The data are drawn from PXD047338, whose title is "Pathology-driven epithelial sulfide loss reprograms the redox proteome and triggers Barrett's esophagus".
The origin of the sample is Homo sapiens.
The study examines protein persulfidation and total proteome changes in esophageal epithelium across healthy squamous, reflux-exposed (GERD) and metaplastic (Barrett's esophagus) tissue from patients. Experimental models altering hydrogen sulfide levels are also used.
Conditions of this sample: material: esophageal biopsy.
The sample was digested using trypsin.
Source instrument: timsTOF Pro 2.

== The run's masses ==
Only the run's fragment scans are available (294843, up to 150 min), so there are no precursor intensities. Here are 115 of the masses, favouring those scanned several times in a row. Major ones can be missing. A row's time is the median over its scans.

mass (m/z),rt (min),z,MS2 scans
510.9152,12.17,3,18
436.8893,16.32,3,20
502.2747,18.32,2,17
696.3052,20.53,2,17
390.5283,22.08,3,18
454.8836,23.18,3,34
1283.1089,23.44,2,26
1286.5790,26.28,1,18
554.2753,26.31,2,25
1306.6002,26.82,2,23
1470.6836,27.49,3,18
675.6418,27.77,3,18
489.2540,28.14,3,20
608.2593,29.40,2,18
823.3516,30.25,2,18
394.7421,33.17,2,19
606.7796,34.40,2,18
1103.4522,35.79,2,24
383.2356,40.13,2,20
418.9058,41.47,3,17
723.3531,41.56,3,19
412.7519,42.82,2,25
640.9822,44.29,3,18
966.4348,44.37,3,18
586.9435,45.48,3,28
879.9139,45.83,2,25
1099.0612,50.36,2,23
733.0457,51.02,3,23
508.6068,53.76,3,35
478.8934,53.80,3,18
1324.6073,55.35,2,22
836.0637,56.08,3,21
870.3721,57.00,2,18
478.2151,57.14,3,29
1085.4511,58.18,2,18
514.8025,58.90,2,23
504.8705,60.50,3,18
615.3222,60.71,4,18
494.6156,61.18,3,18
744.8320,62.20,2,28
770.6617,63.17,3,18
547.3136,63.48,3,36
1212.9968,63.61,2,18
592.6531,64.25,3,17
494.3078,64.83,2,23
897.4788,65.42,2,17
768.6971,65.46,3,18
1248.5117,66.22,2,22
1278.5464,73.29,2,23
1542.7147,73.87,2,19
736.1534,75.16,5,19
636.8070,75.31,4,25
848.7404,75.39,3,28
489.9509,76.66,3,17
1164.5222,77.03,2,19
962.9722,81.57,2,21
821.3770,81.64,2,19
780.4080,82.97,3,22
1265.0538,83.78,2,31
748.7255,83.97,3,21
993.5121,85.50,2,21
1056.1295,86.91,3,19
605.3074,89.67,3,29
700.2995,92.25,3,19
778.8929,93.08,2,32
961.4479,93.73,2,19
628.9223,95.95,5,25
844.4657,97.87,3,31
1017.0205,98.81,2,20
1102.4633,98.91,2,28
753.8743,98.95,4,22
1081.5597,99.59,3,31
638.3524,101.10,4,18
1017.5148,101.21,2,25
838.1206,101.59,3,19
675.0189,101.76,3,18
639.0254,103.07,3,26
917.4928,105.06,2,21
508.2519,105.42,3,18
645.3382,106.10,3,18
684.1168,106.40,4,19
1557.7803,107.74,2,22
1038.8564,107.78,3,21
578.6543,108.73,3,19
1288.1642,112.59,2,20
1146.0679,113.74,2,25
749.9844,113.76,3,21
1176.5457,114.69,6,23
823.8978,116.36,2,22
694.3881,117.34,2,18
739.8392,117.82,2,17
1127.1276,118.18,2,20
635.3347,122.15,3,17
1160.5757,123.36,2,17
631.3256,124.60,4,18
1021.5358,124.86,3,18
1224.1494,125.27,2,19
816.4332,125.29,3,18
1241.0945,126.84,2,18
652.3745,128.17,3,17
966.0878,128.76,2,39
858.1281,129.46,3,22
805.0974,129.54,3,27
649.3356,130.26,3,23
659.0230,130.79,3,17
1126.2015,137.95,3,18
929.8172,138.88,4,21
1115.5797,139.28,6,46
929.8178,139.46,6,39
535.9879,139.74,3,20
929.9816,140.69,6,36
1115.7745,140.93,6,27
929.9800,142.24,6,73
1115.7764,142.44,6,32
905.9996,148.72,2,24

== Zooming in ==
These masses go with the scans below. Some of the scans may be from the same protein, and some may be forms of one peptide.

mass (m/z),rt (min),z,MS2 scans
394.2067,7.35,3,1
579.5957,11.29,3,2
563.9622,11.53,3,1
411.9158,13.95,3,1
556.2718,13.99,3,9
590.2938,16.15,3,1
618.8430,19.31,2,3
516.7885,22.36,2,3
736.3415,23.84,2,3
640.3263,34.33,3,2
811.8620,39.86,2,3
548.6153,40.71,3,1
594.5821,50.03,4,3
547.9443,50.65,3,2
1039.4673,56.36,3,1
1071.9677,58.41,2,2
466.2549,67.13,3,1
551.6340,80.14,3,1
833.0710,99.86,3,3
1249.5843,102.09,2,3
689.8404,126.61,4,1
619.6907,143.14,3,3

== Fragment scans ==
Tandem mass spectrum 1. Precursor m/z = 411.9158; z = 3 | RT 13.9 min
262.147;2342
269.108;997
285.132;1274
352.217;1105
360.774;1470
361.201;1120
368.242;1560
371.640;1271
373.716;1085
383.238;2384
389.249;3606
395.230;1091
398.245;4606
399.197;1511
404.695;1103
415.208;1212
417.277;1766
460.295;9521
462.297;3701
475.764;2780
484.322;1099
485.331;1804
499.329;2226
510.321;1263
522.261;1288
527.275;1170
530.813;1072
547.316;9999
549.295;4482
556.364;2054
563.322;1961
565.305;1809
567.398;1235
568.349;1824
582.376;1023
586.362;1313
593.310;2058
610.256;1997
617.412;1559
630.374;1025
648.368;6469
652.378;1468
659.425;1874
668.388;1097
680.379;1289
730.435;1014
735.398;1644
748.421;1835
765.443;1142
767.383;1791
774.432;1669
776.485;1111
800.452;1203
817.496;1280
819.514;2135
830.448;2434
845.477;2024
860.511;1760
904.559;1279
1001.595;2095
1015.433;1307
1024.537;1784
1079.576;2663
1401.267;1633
Putative peptide: RKLTSTSAITR
Certainty: secure
Protein: Phosphofurin acidic cluster sorting protein 1 (PACS1, Q6VY07)
Identified fragments: 389.249 -> y3, 460.295 -> y4, 499.329 -> b4, 530.813 -> y10-NH3^2+, 547.316 -> y5, 568.349 -> b5-H2O, 586.362 -> b5, 648.368 -> y6, 735.398 -> y7, 774.432 -> b7, 845.477 -> b8

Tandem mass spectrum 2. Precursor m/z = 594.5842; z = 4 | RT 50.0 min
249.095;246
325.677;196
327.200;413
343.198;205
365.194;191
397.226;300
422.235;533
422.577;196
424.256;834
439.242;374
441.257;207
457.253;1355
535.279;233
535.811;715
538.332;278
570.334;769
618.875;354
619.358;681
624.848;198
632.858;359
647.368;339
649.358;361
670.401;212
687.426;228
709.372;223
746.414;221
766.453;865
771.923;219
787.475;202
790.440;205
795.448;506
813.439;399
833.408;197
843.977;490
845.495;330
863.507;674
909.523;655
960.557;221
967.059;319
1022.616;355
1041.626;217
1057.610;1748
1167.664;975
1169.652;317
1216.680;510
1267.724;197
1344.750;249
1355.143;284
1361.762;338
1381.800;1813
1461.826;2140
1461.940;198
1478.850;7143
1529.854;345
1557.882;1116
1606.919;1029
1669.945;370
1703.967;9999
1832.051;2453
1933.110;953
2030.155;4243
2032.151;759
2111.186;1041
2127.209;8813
Putative peptide: TM(ox)PPTKPQPPARPPPPVLPANR
Certainty: secure
Protein: Programmed cell death 6-interacting protein (PDCD6IP, Q8WUM4)
Identified fragments: 327.200 -> internal PTK, 424.256 -> internal PPTK, 439.242 -> y4-H2O, 457.253 -> y4, 570.334 -> y5, 766.453 -> y7, 795.448 -> y15-NH3^2+, 843.977 -> y16-NH3^2+, 863.507 -> y8, 960.557 -> y9, 967.059 -> y18^2+, 1057.610 -> y10, 1267.724 -> y12-NH3, 1381.800 -> y13, 1461.826 -> y14-NH3, 1478.850 -> y14, 1606.919 -> y15, 1703.967 -> y16, 1832.051 -> y17, 1933.110 -> y18, 2030.155 -> y19, 2127.209 -> y20

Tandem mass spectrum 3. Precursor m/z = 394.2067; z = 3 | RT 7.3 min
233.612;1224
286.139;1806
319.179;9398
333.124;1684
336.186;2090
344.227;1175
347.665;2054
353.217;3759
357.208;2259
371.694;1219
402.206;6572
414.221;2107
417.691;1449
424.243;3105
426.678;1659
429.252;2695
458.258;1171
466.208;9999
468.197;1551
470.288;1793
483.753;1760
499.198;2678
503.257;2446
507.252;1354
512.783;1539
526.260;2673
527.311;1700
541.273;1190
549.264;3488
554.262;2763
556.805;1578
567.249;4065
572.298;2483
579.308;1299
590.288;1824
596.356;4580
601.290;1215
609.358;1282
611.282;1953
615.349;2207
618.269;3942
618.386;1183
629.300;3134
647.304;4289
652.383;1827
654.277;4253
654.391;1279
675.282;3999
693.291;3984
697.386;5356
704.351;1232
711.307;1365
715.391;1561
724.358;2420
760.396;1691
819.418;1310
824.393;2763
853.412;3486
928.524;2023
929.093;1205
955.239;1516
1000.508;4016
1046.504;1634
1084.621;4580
Putative peptide: VKEIGSTM(ox)SGR
Certainty: secure
Protein: Histone deacetylase complex subunit SAP18 (SAP18, O00422)
Identified fragments: 233.612 -> y4^2+, 357.208 -> b3, 402.206 -> y4-CH4SO, 466.208 -> y4, 470.288 -> b4, 527.311 -> b5, 541.273 -> y10^2+, 567.249 -> y5, 647.304 -> y7-CH4SO, 654.277 -> y6, 693.291 -> y7-H2O, 697.386 -> b7-H2O, 711.307 -> y7, 715.391 -> b7, 824.393 -> y8

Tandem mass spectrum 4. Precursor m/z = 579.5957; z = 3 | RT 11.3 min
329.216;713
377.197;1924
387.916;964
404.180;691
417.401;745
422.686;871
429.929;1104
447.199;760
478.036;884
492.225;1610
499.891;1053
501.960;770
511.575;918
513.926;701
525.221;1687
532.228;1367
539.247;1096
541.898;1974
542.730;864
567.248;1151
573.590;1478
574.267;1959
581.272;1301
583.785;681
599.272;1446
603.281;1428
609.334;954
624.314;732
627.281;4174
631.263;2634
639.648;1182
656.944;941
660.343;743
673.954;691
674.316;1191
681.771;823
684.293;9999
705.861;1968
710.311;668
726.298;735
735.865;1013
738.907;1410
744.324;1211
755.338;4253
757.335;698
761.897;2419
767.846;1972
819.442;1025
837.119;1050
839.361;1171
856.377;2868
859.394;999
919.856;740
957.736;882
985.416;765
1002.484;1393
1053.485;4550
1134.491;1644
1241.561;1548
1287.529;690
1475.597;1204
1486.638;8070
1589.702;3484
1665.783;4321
Putative peptide: LHDEKEETAGSYDSR
Certainty: secure
Protein: Protein diaphanous homolog 1 (DIAPH1, O60610)
Identified fragments: 541.898 -> y14^3+, 573.590 -> parent-H2O^3+, 599.272 -> b11^2+, 627.281 -> y5, 684.293 -> y6, 755.338 -> y7, 839.361 -> y8-NH3, 856.377 -> y8, 985.416 -> y9, 1053.485 -> b9, 1486.638 -> y13

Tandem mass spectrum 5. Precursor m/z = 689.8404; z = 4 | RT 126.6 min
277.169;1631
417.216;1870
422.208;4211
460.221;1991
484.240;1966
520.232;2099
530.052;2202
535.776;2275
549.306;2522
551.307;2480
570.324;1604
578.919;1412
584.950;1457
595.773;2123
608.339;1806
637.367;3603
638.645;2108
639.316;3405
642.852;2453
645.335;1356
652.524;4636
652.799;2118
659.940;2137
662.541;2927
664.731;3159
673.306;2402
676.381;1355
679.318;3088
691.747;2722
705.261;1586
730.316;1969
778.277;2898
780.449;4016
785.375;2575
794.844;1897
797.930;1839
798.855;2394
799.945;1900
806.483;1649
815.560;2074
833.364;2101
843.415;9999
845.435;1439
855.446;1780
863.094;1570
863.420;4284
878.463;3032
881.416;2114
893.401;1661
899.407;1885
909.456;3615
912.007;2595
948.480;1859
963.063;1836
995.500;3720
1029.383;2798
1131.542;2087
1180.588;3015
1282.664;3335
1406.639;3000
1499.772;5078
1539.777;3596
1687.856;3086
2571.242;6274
Putative peptide: GINDSKDLPEEYLSSIYEEIEGKK
Certainty: uncertain
Protein: Brefeldin A-inhibited guanine nucleotide-exchange protein 2 (ARFGEF2, Q9Y6D5), if the peptide is right
Identified fragments: 422.208 -> b8^2+, 638.645 -> y16^3+, 843.415 -> b8, 881.416 -> b16^2+, 948.480 -> y16-H2O^2+, 995.500 -> y8, 1282.664 -> y11, 1687.856 -> y14

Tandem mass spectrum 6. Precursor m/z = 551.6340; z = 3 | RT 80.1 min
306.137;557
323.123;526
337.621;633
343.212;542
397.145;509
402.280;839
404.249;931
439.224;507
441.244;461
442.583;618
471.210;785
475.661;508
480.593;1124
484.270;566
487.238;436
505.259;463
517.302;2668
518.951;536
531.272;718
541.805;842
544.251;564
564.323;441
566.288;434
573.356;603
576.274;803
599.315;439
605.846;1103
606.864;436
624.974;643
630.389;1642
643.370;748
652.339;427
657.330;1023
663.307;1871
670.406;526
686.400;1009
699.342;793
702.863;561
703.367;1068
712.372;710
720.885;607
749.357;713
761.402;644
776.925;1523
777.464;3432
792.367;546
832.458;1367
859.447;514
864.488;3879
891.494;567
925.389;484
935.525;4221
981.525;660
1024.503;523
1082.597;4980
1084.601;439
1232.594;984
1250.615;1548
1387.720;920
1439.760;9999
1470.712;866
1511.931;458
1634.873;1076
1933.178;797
Putative peptide: VLNDKFASFIDKVR selected as M+1
Certainty: outside chance
Could also be: VLN(deam)DKFASFIDKVR [outside chance]; TLNNQFASFIDKVR [outside chance]
Protein: Keratin, type II cytoskeletal 74 (KRT74, Q7RTS7) (or a close relative), a common contaminant, if the peptide is right
Identified fragments, taking the likeliest candidate: 402.280 -> y3, 480.593 -> y12^3+, 517.302 -> y4, 541.805 -> y9^2+, 605.846 -> y10^2+, 630.389 -> y5, 776.925 -> y13^2+, 777.464 -> y6, 864.488 -> y7, 935.525 -> y8, 1082.597 -> y9, 1439.760 -> y12

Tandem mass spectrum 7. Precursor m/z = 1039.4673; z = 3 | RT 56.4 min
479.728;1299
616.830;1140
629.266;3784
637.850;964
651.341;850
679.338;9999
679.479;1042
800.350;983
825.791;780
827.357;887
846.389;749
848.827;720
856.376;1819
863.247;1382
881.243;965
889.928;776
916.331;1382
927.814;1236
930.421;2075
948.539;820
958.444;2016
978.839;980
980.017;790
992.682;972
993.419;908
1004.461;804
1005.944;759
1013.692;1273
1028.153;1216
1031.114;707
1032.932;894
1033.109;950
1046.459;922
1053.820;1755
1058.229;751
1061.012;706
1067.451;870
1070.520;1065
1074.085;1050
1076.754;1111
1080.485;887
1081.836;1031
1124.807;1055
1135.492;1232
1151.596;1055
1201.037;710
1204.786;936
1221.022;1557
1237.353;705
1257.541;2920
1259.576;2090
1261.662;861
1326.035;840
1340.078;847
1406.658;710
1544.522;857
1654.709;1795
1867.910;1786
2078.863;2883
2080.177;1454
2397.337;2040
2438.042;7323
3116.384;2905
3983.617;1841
Putative peptide: GLP(ox)GPP(ox)GAP(ox)GPQGFQGPP(ox)GEP(ox)GEP(ox)GASGPM(ox)GPR
Certainty: outside chance
Protein: Collagen alpha-1(I) chain (COL1A1, P02452), if the peptide is right
Identified fragments: 629.266 -> y13^2+, 651.341 -> a8, 679.338 -> b8, 827.357 -> y17^2+, 958.444 -> y10, 993.419 -> y20^2+, 1257.541 -> y13, 1340.078 -> y28^2+, 1406.658 -> b15, 2438.042 -> y25, 3116.384 -> parent

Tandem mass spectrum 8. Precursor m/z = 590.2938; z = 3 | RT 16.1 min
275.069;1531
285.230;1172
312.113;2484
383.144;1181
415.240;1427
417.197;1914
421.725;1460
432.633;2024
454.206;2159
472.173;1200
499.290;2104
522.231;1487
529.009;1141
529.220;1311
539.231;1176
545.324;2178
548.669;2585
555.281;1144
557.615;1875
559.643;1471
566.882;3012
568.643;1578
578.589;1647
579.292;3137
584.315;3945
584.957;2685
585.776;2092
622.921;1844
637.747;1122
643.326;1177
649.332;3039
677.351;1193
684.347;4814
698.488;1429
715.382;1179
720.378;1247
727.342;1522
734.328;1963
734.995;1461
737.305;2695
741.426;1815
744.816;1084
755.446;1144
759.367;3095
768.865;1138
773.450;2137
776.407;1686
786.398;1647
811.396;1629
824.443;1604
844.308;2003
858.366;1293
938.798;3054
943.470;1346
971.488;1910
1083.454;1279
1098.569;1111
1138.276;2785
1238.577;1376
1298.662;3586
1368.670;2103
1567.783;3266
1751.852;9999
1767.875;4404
Putative peptide: EAEAAVKEKEEGPEPR
Certainty: probable
Protein: Synaptotagmin-like protein 1 (SYTL1, Q8IYJ3)
Identified fragments: 312.113 -> b3-H2O, 555.281 -> y5, 649.332 -> y11^2+, 720.378 -> y13^2+, 811.396 -> b8-NH3, 1368.670 -> b13

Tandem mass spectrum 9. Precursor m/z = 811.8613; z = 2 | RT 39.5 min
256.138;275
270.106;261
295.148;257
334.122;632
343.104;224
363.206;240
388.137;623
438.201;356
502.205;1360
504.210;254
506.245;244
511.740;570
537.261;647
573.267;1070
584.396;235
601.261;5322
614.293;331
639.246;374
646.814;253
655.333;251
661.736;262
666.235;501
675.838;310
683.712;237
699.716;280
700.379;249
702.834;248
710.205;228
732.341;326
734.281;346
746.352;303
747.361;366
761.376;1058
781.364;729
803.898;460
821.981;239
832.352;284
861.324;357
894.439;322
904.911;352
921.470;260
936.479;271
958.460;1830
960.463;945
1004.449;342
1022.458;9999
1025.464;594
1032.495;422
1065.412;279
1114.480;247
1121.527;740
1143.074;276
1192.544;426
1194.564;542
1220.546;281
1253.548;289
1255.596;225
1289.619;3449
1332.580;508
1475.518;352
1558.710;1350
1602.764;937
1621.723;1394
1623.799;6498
Putative peptide: unknown

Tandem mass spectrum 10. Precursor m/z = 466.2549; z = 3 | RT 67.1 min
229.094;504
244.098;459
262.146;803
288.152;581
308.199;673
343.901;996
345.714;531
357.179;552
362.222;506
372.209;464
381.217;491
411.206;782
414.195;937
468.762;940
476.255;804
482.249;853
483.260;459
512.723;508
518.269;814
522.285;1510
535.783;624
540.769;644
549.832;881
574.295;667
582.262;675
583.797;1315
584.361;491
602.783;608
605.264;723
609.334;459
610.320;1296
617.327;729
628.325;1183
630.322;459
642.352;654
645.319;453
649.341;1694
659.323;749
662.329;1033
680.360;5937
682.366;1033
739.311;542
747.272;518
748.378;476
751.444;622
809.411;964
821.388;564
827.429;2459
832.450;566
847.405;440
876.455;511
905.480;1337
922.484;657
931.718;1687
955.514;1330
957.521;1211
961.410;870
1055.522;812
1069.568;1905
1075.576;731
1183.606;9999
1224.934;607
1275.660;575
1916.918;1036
Putative peptide: VLNDKFASFIDK
Certainty: secure
Protein: Keratin, type II cytoskeletal 74 (KRT74, Q7RTS7) (or a close relative), a common contaminant
Identified fragments: 522.285 -> y4, 535.783 -> y9^2+, 583.797 -> y10-H2O^2+, 609.334 -> y5, 649.341 -> y11^2+, 680.360 -> y6, 809.411 -> y7-H2O, 827.429 -> y7, 955.514 -> y8

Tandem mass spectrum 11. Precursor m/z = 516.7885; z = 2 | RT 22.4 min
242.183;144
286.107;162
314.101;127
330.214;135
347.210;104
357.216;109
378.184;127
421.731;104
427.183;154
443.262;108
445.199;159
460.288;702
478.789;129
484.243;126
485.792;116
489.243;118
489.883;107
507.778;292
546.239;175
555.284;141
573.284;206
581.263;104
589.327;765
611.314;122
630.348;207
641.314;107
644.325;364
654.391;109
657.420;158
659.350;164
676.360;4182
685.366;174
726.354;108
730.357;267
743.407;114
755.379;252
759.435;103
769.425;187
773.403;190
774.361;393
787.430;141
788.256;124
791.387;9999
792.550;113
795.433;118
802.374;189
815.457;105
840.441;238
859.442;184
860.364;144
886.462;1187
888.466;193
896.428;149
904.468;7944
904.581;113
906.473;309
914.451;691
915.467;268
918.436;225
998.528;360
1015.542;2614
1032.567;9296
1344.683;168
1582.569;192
Putative peptide: KLDSELTAR
Certainty: secure
Protein: Protein diaphanous homolog 1 (DIAPH1, O60610)
Identified fragments: 242.183 -> b2, 347.210 -> y3, 357.216 -> b3, 443.262 -> y4-NH3, 460.288 -> y4, 507.778 -> parent-H2O^2+, 555.284 -> b5-H2O, 573.284 -> b5, 589.327 -> y5, 676.360 -> y6, 774.361 -> y7-NH3, 787.430 -> b7, 791.387 -> y7, 840.441 -> b8-H2O, 886.462 -> y8-H2O, 904.468 -> y8, 1032.567 -> parent

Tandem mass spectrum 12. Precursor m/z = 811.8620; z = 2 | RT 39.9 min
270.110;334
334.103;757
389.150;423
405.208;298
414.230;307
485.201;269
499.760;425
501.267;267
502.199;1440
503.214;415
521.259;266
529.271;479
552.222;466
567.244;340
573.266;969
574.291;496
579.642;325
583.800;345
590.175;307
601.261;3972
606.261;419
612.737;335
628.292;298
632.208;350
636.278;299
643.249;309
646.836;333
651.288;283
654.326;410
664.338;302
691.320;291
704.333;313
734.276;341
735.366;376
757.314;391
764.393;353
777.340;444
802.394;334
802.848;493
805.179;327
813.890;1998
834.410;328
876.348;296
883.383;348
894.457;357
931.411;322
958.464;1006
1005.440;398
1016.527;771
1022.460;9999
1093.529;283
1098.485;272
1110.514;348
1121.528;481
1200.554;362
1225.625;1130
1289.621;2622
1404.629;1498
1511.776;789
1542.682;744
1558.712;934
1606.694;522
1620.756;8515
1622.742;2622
Putative peptide: AM(ox)DPAVPNMM(diox)IDAAK
Certainty: outside chance
Could also be: AM(ox)DPAVPNM(diox)MIDAAK [outside chance]
Same sequence; the site is what is uncertain.
Protein: Protein diaphanous homolog 1 (DIAPH1, O60610), if the peptide is right
Identified fragments, taking the likeliest candidate: 334.103 -> b3, 502.199 -> b5, 503.214 -> y9-NH3^2+, 573.266 -> a6, 601.261 -> b6, 802.848 -> parent-H2O^2+, 1005.440 -> y9-NH3, 1022.460 -> y9, 1121.528 -> y10, 1289.621 -> y12, 1404.629 -> y13

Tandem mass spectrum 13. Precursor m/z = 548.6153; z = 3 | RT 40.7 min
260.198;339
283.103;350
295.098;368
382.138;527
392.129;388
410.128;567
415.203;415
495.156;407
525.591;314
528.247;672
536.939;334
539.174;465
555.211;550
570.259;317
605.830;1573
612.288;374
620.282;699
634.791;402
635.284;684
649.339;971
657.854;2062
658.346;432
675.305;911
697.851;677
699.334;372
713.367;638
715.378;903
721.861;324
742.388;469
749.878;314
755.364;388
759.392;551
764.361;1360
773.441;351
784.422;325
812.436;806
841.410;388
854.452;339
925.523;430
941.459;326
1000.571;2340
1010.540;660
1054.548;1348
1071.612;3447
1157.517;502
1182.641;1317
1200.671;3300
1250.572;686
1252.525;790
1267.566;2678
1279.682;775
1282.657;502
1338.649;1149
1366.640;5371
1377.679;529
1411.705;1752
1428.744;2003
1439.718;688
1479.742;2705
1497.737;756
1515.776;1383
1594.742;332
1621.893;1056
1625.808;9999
Putative peptide: QSNNEANLREEVLK
Certainty: secure
Protein: Programmed cell death 6-interacting protein (PDCD6IP, Q8WUM4)
Identified fragments: 260.198 -> y2, 555.211 -> b5-H2O, 570.259 -> b10-NH3^2+, 634.791 -> b11-NH3^2+, 649.339 -> y11-NH3^2+, 657.854 -> y11^2+, 749.878 -> y13-NH3^2+, 773.441 -> y6, 1000.571 -> y8, 1071.612 -> y9, 1182.641 -> y10-H2O, 1200.671 -> y10, 1267.566 -> b11-H2O, 1366.640 -> b12-H2O, 1411.705 -> y12-NH3, 1428.744 -> y12, 1479.742 -> b13-H2O, 1497.737 -> b13, 1515.776 -> y13

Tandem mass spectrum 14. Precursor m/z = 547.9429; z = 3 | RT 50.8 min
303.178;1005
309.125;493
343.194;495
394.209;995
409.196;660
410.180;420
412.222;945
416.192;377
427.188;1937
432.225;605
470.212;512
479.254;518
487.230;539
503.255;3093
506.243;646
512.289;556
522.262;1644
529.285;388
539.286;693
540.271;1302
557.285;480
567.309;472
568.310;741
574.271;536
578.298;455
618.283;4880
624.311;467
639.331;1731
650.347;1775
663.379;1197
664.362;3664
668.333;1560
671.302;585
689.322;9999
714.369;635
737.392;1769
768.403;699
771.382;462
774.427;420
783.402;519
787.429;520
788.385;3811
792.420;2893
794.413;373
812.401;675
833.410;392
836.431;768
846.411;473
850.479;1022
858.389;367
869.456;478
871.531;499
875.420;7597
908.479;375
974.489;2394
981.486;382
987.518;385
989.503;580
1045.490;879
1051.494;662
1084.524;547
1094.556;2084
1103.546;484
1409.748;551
Putative peptide: (pyro)-QRASLETAIADAEQR
Certainty: secure
Protein: Keratin, type II cytoskeletal 74 (KRT74, Q7RTS7) (or a close relative), a common contaminant
Identified fragments: 303.178 -> y2, 432.225 -> y3, 503.255 -> y4, 522.262 -> b5-NH3, 539.286 -> b5, 618.283 -> y5, 668.333 -> b6, 671.302 -> y6-H2O, 689.322 -> y6, 974.489 -> y9, 1103.546 -> y10

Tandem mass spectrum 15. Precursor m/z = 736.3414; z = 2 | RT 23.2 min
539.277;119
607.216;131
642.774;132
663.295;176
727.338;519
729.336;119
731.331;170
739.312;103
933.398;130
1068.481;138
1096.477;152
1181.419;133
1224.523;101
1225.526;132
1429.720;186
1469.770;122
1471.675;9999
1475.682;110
Putative peptide: unidentified

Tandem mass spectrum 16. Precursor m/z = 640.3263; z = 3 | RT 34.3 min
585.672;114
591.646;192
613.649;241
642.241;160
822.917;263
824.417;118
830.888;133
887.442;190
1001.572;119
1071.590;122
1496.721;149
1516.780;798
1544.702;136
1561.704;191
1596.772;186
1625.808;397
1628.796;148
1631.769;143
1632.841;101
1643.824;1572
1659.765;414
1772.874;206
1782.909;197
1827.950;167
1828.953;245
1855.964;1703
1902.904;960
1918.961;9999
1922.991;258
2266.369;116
Putative peptide: M(ox)KQSNNEANLREEVLK
Certainty: uncertain
Protein: Programmed cell death 6-interacting protein (PDCD6IP, Q8WUM4), if the peptide is right
Identified fragments: 1625.808 -> y14-H2O, 1643.824 -> y14, 1659.765 -> b14, 1772.874 -> b15, 1918.961 -> parent

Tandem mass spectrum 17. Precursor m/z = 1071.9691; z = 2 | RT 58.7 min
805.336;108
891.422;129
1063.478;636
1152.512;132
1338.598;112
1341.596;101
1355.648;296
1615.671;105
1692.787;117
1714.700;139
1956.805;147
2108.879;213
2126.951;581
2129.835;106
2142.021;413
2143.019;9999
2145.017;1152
Putative peptide: SVNEVM(ox)EWM(diox)NNVMNAQAK
Certainty: outside chance
Could also be: SVNEVM(ox)EWMNNVM(diox)NAQAK [outside chance]
Same sequence; the site is what is uncertain.
Protein: Heat shock protein 105 kDa (HSPH1, Q92598), if the peptide is right
Identified fragments, taking the likeliest candidate: 805.336 -> b7, 1152.512 -> y10, 1338.598 -> y11, 1956.805 -> y16

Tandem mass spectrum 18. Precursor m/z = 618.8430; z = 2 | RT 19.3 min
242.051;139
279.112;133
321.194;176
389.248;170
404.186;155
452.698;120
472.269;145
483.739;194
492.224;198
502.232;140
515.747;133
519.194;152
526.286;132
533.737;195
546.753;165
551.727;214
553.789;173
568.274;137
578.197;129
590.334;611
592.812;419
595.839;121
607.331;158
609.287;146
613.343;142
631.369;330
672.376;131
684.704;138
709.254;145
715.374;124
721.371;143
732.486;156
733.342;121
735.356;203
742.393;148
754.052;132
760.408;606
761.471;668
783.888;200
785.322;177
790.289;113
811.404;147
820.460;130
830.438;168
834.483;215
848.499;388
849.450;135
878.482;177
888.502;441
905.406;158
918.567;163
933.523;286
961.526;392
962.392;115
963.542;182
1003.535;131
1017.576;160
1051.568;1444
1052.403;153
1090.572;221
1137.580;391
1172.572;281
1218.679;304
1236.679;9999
Putative peptide: GKYKEELIEK
Certainty: secure
Protein: Ribosomal protein uL24-like (RPL26L1, Q9UNX3)
Identified fragments: 321.194 -> a3, 472.269 -> b8-H2O^2+, 526.286 -> y8^2+, 590.334 -> y9^2+, 631.369 -> y5, 735.356 -> b6, 742.393 -> y6-H2O, 760.408 -> y6, 830.438 -> b7-H2O, 888.502 -> y7, 961.526 -> b8, 1051.568 -> y8, 1090.572 -> b9, 1236.679 -> parent

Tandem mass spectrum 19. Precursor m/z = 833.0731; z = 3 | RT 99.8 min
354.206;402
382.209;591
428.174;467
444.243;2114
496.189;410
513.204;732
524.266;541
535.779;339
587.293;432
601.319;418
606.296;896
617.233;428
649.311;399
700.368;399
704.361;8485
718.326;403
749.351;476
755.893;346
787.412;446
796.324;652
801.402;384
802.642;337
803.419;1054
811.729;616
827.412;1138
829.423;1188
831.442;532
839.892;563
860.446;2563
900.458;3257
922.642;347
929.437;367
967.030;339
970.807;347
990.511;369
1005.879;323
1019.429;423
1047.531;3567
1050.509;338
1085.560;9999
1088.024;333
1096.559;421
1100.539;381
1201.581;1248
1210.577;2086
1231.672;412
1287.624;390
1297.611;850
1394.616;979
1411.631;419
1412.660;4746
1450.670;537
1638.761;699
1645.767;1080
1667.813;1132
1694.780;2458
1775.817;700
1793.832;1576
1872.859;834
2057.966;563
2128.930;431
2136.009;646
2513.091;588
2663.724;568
Putative peptide: RGPFELEAFYSDPQGVPYPEAK
Certainty: secure
Protein: Heat shock protein 105 kDa (HSPH1, Q92598)
Identified fragments: 382.209 -> internal PQGV, 428.174 -> internal SDPQ, 444.243 -> y4, 524.266 -> b9^2+, 587.293 -> b5, 649.311 -> b11^2+, 700.368 -> b6, 704.361 -> y6, 803.419 -> y7, 827.412 -> parent-NH3^3+, 829.423 -> b7, 860.446 -> y8, 900.458 -> b8, 1047.531 -> b9, 1085.560 -> y10, 1210.577 -> b10, 1287.624 -> y12, 1297.611 -> b11, 1394.616 -> b12-H2O, 1412.660 -> b12, 1450.670 -> y13, 1694.780 -> b15, 1775.817 -> b16-H2O, 1793.832 -> b16, 1872.859 -> b17-H2O

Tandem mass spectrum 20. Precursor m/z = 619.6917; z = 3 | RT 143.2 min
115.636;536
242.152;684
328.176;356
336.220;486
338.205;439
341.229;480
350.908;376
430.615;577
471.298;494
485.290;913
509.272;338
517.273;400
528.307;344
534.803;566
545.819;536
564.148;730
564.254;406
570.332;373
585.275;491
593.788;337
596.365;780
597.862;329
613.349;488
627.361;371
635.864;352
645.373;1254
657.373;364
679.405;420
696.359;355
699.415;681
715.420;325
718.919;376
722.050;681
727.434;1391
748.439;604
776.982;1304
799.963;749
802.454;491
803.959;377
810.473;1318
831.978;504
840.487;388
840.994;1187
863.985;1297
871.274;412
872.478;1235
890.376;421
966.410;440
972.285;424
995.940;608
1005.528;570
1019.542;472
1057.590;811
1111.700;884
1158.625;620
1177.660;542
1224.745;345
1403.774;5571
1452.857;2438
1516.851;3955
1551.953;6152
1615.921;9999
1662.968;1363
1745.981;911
Putative peptide: IQVIDISM(ox)ILAEAIRR
Certainty: probable
Protein: Ribose-phosphate pyrophosphokinase 2 (PRPS2, P11908) (or a close relative)
Identified fragments: 242.152 -> b2, 341.229 -> internal AIR, 471.298 -> y8^2+, 627.361 -> y5-NH3, 635.864 -> y11-H2O^2+, 715.420 -> y6, 863.985 -> y15-NH3^2+, 1158.625 -> y10-NH3, 1224.745 -> y11-CH4SO, 1403.774 -> y12, 1452.857 -> y13-CH4SO, 1516.851 -> y13, 1615.921 -> y14

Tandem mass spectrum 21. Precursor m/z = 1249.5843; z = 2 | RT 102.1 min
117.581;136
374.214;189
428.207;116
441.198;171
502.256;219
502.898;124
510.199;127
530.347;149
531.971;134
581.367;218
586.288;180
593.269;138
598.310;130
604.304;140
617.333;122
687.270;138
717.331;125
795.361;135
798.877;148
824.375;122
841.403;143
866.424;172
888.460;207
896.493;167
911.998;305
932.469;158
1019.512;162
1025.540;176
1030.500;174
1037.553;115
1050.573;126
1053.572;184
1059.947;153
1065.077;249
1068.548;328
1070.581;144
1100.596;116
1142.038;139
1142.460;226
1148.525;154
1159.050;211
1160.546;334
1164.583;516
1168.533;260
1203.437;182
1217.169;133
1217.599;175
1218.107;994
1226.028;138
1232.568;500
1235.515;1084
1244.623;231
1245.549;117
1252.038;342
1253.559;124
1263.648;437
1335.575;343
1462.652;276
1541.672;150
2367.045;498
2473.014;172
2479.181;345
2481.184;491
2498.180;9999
Putative peptide: LSLGTGSSYGLQVPWM(ox)DSTPEEK
Certainty: uncertain
Protein: Synaptotagmin-like protein 1 (SYTL1, Q8IYJ3), if the peptide is right
Identified fragments: 502.256 -> y4, 598.310 -> b7-H2O, 866.424 -> b9, 1164.583 -> b12, 1235.515 -> y10, 1263.648 -> b13, 1462.652 -> y12, 2367.045 -> y22-H2O, 2498.180 -> parent

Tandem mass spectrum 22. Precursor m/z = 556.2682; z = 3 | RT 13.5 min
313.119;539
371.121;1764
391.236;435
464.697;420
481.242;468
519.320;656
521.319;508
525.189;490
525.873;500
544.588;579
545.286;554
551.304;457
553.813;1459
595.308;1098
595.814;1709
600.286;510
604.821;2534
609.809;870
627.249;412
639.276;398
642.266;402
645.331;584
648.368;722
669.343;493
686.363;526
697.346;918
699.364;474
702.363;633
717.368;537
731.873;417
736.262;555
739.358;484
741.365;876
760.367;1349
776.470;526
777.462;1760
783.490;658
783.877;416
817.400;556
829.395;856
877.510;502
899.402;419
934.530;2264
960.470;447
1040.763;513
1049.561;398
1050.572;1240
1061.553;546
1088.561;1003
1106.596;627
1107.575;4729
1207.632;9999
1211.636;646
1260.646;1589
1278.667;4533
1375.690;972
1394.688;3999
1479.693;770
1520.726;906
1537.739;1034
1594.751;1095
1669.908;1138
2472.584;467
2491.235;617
Putative peptide: EGSDATGDGTKEKPFK
Certainty: secure
Protein: Asparagine--tRNA ligase, cytoplasmic (NARS1, O43776)
Identified fragments: 371.121 -> b4-H2O, 391.236 -> y3, 519.320 -> y4, 545.286 -> y10-NH3^2+, 595.308 -> y11-H2O^2+, 595.814 -> y11-NH3^2+, 648.368 -> y5, 697.346 -> y13^2+, 731.873 -> y14-H2O^2+, 760.367 -> y15-H2O^2+, 776.470 -> y6, 877.510 -> y7, 934.530 -> y8, 1049.561 -> y9, 1088.561 -> y10-H2O, 1106.596 -> y10, 1207.632 -> y11, 1260.646 -> y12-H2O, 1278.667 -> y12, 1375.690 -> y13-H2O, 1520.726 -> y15-NH3, 1537.739 -> y15

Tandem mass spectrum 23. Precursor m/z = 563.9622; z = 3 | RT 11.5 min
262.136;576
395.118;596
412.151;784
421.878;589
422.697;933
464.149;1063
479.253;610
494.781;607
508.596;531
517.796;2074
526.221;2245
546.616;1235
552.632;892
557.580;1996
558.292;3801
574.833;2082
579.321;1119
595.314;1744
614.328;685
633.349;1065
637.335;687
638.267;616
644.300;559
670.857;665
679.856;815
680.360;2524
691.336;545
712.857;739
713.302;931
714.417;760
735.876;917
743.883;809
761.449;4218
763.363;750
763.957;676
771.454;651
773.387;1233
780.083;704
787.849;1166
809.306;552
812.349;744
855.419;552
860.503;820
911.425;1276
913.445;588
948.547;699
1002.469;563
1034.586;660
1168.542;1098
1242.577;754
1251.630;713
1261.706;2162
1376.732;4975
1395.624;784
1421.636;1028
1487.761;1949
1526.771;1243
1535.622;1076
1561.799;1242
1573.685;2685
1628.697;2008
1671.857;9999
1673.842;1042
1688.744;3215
Putative peptide: QGQDNLSSVKETQKK
Certainty: secure
Protein: Endoplasmic reticulum resident protein 29 (ERP29, P30040)
Identified fragments: 412.151 -> b4-NH3, 517.796 -> y9^2+, 558.292 -> parent-NH3^3+, 633.349 -> y5, 644.300 -> b12^2+, 679.856 -> y12-H2O^2+, 680.360 -> y12-NH3^2+, 743.883 -> y13-H2O^2+, 761.449 -> y6, 812.349 -> b8-H2O, 860.503 -> y7, 911.425 -> b9-H2O, 1034.586 -> y9, 1168.542 -> b11-H2O, 1261.706 -> y11, 1376.732 -> y12, 1487.761 -> y13-NH3, 1526.771 -> b14-NH3, 1561.799 -> y14

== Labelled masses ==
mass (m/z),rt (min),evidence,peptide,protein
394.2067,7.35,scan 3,VKEIGSTM(ox)SGR,SAP18
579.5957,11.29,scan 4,LHDEKEETAGSYDSR,DIAPH1
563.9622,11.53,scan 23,QGQDNLSSVKETQKK,ERP29
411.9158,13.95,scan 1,RKLTSTSAITR,PACS1
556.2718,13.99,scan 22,EGSDATGDGTKEKPFK,NARS1
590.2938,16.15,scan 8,EAEAAVKEKEEGPEPR,SYTL1
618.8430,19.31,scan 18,GKYKEELIEK,RPL26L1
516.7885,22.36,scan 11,KLDSELTAR,DIAPH1
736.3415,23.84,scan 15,unlabelled,-
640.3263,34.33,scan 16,M(ox)KQSNNEANLREEVLK (uncertain),"PDCD6IP, if the peptide is right"
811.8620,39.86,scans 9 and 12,AM(ox)DPAVPNMM(diox)IDAAK (only a guess),"DIAPH1, if the peptide is right"
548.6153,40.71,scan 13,QSNNEANLREEVLK,PDCD6IP
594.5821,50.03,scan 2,TM(ox)PPTKPQPPARPPPPVLPANR,PDCD6IP
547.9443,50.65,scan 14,(pyro)-QRASLETAIADAEQR,"KRT74 (or a close relative), a contaminant"
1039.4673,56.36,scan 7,GLP(ox)GPP(ox)GAP(ox)GPQGFQGPP(ox)GEP(ox)GEP(ox)GASGPM(ox)GPR (only a guess),"COL1A1, if the peptide is right"
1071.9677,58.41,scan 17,SVNEVM(ox)EWM(diox)NNVMNAQAK (only a guess),"HSPH1, if the peptide is right"
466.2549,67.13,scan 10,VLNDKFASFIDK,"KRT74 (or a close relative), a contaminant"
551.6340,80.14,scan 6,VLNDKFASFIDKVR selected as M+1 (only a guess),"KRT74 (or a close relative), a contaminant, if the peptide is right"
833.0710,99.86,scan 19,RGPFELEAFYSDPQGVPYPEAK,HSPH1
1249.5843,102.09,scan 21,LSLGTGSSYGLQVPWM(ox)DSTPEEK (uncertain),"SYTL1, if the peptide is right"
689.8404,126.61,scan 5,GINDSKDLPEEYLSSIYEEIEGKK (uncertain),"ARFGEF2, if the peptide is right"
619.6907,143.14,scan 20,IQVIDISM(ox)ILAEAIRR,PRPS2 (or a close relative)

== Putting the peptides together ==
- Scans 2 and 13: 2 peptides of Programmed cell death 6-interacting protein (PDCD6IP, Q8WUM4). These scans cover residues 641-654 and 746-767 of its 868 residues. Scan 16 may belong here too.
- Scans 4 and 11: 2 peptides of Protein diaphanous homolog 1 (DIAPH1, O60610). These scans cover residues 198-212 and 487-495 of its 1272 residues. Scan 12 may belong here too.
- Scans 10 and 14: 2 peptides of Keratin, type II cytoskeletal 74 (KRT74, Q7RTS7), a common contaminant. These scans cover residues 146-157 and 378-392 of its 529 residues. Scan 6 may belong here too.